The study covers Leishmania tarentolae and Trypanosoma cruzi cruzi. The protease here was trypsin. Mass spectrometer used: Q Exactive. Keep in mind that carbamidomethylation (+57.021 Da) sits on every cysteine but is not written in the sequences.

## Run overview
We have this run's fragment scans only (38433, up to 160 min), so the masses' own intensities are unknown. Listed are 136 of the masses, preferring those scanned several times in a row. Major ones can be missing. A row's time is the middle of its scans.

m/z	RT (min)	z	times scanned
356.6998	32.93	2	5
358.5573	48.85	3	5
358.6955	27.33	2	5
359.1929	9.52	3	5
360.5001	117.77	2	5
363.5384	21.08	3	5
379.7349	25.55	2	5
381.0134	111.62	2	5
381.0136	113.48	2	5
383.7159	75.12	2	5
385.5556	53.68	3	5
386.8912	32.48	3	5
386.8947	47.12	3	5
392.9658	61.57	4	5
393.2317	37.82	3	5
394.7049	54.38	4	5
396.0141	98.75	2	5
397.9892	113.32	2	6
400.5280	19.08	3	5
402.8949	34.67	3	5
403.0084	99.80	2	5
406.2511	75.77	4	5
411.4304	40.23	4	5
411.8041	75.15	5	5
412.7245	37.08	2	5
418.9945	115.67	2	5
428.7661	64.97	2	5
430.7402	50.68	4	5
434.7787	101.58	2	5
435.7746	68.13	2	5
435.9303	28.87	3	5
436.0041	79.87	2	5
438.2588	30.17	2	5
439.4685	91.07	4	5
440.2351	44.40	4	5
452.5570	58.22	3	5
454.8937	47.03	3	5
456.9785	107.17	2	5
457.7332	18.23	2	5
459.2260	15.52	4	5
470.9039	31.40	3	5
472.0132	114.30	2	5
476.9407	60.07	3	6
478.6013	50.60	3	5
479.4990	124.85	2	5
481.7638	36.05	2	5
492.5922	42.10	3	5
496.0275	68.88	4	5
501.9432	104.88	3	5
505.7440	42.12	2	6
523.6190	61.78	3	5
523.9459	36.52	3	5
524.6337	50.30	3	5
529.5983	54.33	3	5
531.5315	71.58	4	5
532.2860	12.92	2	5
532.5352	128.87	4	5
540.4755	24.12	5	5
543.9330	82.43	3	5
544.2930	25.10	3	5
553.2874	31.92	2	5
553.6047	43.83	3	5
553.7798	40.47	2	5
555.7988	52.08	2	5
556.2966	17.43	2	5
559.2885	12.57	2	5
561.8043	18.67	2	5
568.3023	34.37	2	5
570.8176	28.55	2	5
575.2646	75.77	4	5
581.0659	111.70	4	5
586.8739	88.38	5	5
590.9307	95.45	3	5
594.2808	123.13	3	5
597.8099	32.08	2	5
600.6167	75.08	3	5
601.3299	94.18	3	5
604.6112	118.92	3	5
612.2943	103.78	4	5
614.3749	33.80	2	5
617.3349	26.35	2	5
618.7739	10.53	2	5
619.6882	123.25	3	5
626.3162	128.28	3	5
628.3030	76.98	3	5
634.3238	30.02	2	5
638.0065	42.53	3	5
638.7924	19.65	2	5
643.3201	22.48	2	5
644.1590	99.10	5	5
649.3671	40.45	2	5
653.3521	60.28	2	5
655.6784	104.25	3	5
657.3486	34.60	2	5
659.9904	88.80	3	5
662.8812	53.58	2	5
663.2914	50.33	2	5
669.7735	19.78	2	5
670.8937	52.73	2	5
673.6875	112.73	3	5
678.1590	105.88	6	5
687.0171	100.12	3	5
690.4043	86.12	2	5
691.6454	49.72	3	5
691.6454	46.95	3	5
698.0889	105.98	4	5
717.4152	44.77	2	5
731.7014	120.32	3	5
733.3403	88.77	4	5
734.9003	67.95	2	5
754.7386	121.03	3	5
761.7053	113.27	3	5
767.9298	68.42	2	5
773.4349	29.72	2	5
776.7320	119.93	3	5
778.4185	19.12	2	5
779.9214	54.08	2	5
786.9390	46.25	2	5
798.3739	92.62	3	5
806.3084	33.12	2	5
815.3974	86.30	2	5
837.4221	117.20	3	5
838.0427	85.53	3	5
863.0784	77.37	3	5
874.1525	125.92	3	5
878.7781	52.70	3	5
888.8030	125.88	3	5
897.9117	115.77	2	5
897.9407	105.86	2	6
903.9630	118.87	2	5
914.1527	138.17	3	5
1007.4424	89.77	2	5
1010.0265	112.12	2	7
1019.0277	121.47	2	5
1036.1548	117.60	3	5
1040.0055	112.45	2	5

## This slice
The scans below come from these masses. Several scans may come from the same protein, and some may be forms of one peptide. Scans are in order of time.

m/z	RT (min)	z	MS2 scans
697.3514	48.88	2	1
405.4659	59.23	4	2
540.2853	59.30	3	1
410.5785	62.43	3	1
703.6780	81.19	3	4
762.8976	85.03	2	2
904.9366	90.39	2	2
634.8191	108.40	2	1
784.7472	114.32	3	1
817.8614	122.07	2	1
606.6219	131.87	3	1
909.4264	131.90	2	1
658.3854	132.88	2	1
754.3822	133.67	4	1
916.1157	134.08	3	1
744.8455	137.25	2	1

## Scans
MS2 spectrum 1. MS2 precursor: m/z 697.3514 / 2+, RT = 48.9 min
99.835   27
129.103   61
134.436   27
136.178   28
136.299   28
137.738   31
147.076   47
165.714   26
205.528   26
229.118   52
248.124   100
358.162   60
Suggested sequence: IDEFKDGNKVTQ
Conf.: 90%
Labelled peaks: 147.076 = y1, 229.118 = b2, 248.124 = y2, 358.162 = b3

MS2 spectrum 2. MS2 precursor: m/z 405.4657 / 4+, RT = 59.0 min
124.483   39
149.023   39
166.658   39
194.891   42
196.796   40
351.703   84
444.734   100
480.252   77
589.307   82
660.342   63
Suggested sequence: LRFDGAAGEAGRGSVR
Conf.: 90%
Labelled peaks: 351.703 = y7^2+, 444.734 = y9^2+, 480.252 = y10^2+, 589.307 = b5, 660.342 = b6

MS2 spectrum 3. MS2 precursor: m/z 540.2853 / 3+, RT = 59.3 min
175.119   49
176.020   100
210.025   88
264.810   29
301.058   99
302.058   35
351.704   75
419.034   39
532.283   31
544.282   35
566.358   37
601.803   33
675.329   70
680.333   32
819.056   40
Suggested sequence: LRFDGAAGEAGRGSVR
Conf.: 90%
Labelled peaks: 175.119 = y1, 351.704 = y7^2+, 532.283 = b4, 544.282 = y12^2+, 601.803 = y13^2+, 675.329 = y14^2+

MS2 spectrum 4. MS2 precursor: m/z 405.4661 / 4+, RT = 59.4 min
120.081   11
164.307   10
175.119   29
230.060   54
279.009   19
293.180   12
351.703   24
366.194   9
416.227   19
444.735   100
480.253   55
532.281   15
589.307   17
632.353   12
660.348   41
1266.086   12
Same neutral mass as scan 3, at another charge and at about the same time. Shared peaks include that scan's b4, y1 and y7^2+.
Suggested sequence: LRFDGAAGEAGRGSVR
Conf.: 90%
Labelled peaks: 120.081 = Imm-F, 175.119 = y1, 351.703 = y7^2+, 366.194 = b7^2+, 416.227 = y8^2+, 444.735 = y9^2+, 480.253 = y10^2+, 532.281 = b4, 589.307 = b5, 632.353 = a6, 660.348 = b6

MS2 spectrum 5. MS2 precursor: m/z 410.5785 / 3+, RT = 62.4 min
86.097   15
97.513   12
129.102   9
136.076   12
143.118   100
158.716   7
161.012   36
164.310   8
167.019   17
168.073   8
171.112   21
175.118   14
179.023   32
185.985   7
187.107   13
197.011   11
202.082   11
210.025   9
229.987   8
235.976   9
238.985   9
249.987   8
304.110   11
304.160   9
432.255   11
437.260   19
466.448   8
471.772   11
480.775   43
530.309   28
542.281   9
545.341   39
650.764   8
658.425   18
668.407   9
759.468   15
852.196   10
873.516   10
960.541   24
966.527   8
Suggested sequence: AVVSNTLLKER
Conf.: 99%
Labelled peaks: 86.097 = Imm-L/I, 143.118 = a2, 171.112 = b2, 175.118 = y1, 187.107 = int(VS), 202.082 = int(SN), 304.160 = y2, 432.255 = y3, 437.260 = y7^2+, 471.772 = y8-H2O^2+, 480.775 = y8^2+, 530.309 = y9^2+, 545.341 = y4, 658.425 = y5, 759.468 = y6, 873.516 = y7, 960.541 = y8

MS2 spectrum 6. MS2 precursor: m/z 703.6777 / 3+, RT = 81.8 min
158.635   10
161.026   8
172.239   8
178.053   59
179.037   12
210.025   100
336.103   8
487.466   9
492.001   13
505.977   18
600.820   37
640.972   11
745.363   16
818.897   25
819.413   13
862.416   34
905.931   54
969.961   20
Suggested sequence: VAQSSFSSN[Deamidated]GEVPETLRGSR
Conf.: 90%
Labelled peaks: 600.820 = y11^2+, 745.363 = y14^2+, 818.897 = y15^2+, 862.416 = y16^2+, 905.931 = y17^2+, 969.961 = y18^2+

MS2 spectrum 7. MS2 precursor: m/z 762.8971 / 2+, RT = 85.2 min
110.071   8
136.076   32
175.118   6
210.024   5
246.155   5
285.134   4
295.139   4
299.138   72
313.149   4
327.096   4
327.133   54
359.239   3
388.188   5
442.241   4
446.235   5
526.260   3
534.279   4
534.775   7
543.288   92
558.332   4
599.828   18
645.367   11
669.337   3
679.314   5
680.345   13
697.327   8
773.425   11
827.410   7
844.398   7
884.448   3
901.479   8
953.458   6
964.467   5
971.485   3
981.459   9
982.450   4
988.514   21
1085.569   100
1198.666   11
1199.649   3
Suggested sequence: YYLPSQQSQALAR
Conf.: 99%
Labelled peaks: 136.076 = Imm-Y, 175.118 = y1, 246.155 = y2, 295.139 = int(PSQ-H2O), 299.138 = a2, 313.149 = int(PSQ), 327.133 = b2, 359.239 = y3, 442.241 = y8-H2O^2+, 534.279 = y10-H2O^2+, 534.775 = y10-NH3^2+, 543.288 = y10^2+, 558.332 = y5, 599.828 = y11^2+, 645.367 = y6, 773.425 = y7, 884.448 = y8-NH3, 901.479 = y8, 971.485 = y9-NH3, 988.514 = y9, 1085.569 = y10

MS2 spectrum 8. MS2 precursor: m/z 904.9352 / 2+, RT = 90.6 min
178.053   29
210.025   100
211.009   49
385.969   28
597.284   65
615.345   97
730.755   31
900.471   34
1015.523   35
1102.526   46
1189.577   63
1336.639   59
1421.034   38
Suggested sequence: VAQSSFSSN[Deamidated]GEVPETLR
Conf.: 85%
Labelled peaks: 615.345 = y5, 900.471 = y8, 1015.523 = y9, 1102.526 = y10, 1189.577 = y11, 1336.639 = y12

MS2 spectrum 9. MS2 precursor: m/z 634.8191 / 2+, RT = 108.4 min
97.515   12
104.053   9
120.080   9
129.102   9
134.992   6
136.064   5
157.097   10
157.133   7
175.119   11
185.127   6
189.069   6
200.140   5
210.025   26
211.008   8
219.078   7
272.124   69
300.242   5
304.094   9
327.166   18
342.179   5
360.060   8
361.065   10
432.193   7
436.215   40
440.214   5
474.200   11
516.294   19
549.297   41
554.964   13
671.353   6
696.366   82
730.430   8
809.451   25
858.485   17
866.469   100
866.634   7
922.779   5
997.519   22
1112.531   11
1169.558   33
Suggested sequence: VGDMGLFISSSR
Conf.: 99%
Labelled peaks: 104.053 = Imm-M, 120.080 = Imm-F, 129.102 = a2, 157.097 = b2, 175.119 = y1, 189.069 = int(MG), 272.124 = b3, 304.094 = int(GDM), 436.215 = y4, 549.297 = y5, 696.366 = y6, 809.451 = y7, 866.469 = y8, 997.519 = y9, 1112.531 = y10, 1169.558 = y11

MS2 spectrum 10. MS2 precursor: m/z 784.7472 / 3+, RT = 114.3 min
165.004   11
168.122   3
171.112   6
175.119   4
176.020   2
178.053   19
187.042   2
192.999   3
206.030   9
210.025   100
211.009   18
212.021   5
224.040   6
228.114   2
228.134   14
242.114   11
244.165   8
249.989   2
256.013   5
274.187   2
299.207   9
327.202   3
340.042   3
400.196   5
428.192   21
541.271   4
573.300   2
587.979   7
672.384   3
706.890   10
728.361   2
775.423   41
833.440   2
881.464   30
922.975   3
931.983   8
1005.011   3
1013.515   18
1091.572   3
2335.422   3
Suggested sequence: GLGVYTPDHPQVPYRPLTWR
Conf.: 90%
Labelled peaks: 171.112 = b2, 175.119 = y1, 228.134 = b3, 299.207 = a4, 327.202 = b4, 573.300 = b6-H2O, 672.384 = y5, 706.890 = y11^2+, 775.423 = y12^2+, 881.464 = y14^2+, 922.975 = y15-H2O^2+, 931.983 = y15^2+, 1005.011 = y16-NH3^2+, 1013.515 = y16^2+, 1091.572 = y18^2+

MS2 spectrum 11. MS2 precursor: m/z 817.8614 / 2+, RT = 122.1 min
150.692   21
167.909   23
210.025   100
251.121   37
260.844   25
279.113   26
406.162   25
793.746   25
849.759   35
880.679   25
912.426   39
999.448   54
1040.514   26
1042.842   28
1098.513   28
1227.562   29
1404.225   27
Suggested sequence: MFEEVSSPFAYDGR
Conf.: 90%
Labelled peaks: 251.121 = a2, 279.113 = b2, 406.162 = int(FEE), 912.426 = y8, 999.448 = y9, 1098.513 = y10, 1227.562 = y11

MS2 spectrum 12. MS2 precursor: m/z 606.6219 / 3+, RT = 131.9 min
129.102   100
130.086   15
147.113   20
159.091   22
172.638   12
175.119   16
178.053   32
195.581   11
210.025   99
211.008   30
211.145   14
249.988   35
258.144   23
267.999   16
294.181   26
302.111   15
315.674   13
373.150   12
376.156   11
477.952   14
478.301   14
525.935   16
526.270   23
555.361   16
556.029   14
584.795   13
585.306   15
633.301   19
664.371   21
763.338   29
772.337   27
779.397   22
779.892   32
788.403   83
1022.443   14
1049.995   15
Suggested sequence: GSGKGFDNEFDWALFK
Conf.: 90%
Labelled peaks: 129.102 = y1-H2O, 130.086 = y1-NH3, 147.113 = y1, 159.091 = Imm-W, 294.181 = y2, 478.301 = y4, 664.371 = y5, 763.338 = b8, 779.397 = y6

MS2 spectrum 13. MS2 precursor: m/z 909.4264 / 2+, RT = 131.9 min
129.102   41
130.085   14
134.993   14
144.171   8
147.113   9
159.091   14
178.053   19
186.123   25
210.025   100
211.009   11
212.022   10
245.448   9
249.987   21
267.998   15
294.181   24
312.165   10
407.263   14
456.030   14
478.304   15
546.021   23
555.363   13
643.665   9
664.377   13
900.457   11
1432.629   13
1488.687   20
Same neutral mass as scan 12, in a different charge state and at about the same time. Shared peaks include scan 12's y1, y2, y4 and y5.
Suggested sequence: GSGKGFDNEFDWALFK
Conf.: 90%
Labelled peaks: 129.102 = y1-H2O, 130.085 = y1-NH3, 147.113 = y1, 159.091 = Imm-W, 294.181 = y2, 312.165 = b4-H2O, 407.263 = y3, 478.304 = y4, 664.377 = y5, 1488.687 = y12

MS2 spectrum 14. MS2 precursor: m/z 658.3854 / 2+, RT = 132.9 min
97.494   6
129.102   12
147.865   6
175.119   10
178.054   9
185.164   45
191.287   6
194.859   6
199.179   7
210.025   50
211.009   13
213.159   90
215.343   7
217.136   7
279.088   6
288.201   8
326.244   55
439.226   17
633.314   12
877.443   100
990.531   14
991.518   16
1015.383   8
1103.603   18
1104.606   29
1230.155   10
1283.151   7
Suggested sequence: IVLLPFSEEIR
Conf.: 99%
Labelled peaks: 175.119 = y1, 185.164 = a2, 213.159 = b2, 288.201 = y2, 326.244 = b3, 439.226 = y7^2+, 633.314 = y5, 877.443 = y7, 990.531 = y8, 1103.603 = y9

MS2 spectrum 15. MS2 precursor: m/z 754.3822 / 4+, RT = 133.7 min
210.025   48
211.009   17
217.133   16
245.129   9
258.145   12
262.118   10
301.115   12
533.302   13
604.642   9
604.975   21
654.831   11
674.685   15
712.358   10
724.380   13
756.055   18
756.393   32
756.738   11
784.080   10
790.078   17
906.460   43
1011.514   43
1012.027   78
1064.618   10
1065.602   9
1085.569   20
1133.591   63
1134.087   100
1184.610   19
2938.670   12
Suggested sequence: SLGENFTPFPLPKYDEDFGYGPVRLR
Conf.: 90%
Labelled peaks: 258.145 = b3, 301.115 = int(GEN), 604.642 = y15^3+, 654.831 = y11^2+, 674.685 = y17^3+, 712.358 = y12^2+, 756.055 = y19^3+, 756.393 = y19^3+ 13C, 906.460 = y15^2+, 1011.514 = y17^2+, 1064.618 = y9, 1133.591 = y19^2+, 1134.087 = y19^2+ 13C

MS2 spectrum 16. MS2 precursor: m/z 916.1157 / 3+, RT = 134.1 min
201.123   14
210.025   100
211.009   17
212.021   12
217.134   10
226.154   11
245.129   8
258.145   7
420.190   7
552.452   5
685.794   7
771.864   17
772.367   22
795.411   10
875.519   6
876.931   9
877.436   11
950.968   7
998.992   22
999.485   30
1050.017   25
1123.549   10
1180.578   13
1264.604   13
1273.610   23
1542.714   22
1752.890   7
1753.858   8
Suggested sequence: SLGENFTPFPLPKYDEDFGYGPVR selected as M+1
Conf.: 80%
Runners-up: SLGEN[Deamidated]FTPFPLPKYDEDFGYGPVR [10%]
A deamidated peptide is hard to tell from a heavier isotope of the unmodified one.
Labelled peaks (top candidate): 201.123 = b2, 258.145 = b3, 771.864 = y13^2+, 772.367 = y13^2+ 13C, 795.411 = y7, 876.931 = y15^2+, 877.436 = y15^2+ 13C, 998.992 = y17^2+, 999.485 = y17^2+ 13C, 1542.714 = y13

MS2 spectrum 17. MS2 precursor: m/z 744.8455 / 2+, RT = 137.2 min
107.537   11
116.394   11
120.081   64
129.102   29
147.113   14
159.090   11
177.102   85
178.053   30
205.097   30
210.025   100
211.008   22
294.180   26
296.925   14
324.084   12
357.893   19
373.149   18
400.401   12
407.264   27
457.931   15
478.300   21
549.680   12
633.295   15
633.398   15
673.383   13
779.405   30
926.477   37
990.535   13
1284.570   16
Against scan 13, this peptide measures about 329.16 Da lighter. Shared peaks include that scan's y1, y2, y3 and y4.
Suggested sequence: GFDNEFDWALFK
Conf.: 99%
Labelled peaks: 120.081 = Imm-F, 129.102 = y1-H2O, 147.113 = y1, 159.090 = Imm-W, 177.102 = a2, 205.097 = b2, 294.180 = y2, 373.149 = int(DWA), 407.264 = y3, 478.300 = y4, 779.405 = y6, 926.477 = y7

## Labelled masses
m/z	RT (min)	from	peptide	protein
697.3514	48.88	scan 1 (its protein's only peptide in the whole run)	IDEFKDGNKVTQ	Putative cytochrome c oxidase subunit V (A0A2V2WHI3) (rests on one peptide)
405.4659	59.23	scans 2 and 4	LRFDGAAGEAGRGSVR	RAP domain-containing protein (A0A7J6XYK3)
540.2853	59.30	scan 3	LRFDGAAGEAGRGSVR	RAP domain-containing protein (A0A7J6XYK3)
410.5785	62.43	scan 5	AVVSNTLLKER	Uncharacterized protein (A0A7J6Y072)
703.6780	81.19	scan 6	VAQSSFSSN[Deamidated]GEVPETLRGSR	Uncharacterized protein (A0A7J6Y072)
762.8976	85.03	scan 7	YYLPSQQSQALAR	Uncharacterized protein (A0A7J6Y072)
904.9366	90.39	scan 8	VAQSSFSSN[Deamidated]GEVPETLR	Uncharacterized protein (A0A7J6Y072)
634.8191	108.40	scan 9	VGDMGLFISSSR	Uncharacterized protein (A0A7J6Y072)
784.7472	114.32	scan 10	GLGVYTPDHPQVPYRPLTWR	RAP domain-containing protein (A0A7J6XYK3)
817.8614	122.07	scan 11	MFEEVSSPFAYDGR	RAP domain-containing protein (A0A7J6XYK3)
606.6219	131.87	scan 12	GSGKGFDNEFDWALFK	Uncharacterized protein (A0A7J6Y072)
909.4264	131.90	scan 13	GSGKGFDNEFDWALFK	Uncharacterized protein (A0A7J6Y072)
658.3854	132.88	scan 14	IVLLPFSEEIR	RAP domain-containing protein (A0A7J6XYK3)
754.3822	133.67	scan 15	SLGENFTPFPLPKYDEDFGYGPVRLR	RAP domain-containing protein (A0A7J6XYK3)
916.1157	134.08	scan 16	SLGENFTPFPLPKYDEDFGYGPVR selected as M+1 (uncertain)	RAP domain-containing protein (A0A7J6XYK3)
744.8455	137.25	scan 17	GFDNEFDWALFK	Uncharacterized protein (A0A7J6Y072)

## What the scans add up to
- Scans 2, 3, 4, 10, 11, 14, 15 and 16: 6 peptides of RAP domain-containing protein (ECC02_007542, A0A7J6XYK3, Trypanosoma cruzi). These scans cover residues 15-30, 42-67, 191-204, 646-656 and 796-815 of its 824 residues.
- Scans 5, 6, 7, 8, 9, 12, 13 and 17: 7 peptides of Uncharacterized protein (ECC02_007459, A0A7J6Y072, Trypanosoma cruzi). These scans cover residues 157-167, 369-417 and 439-450 of its 455 residues.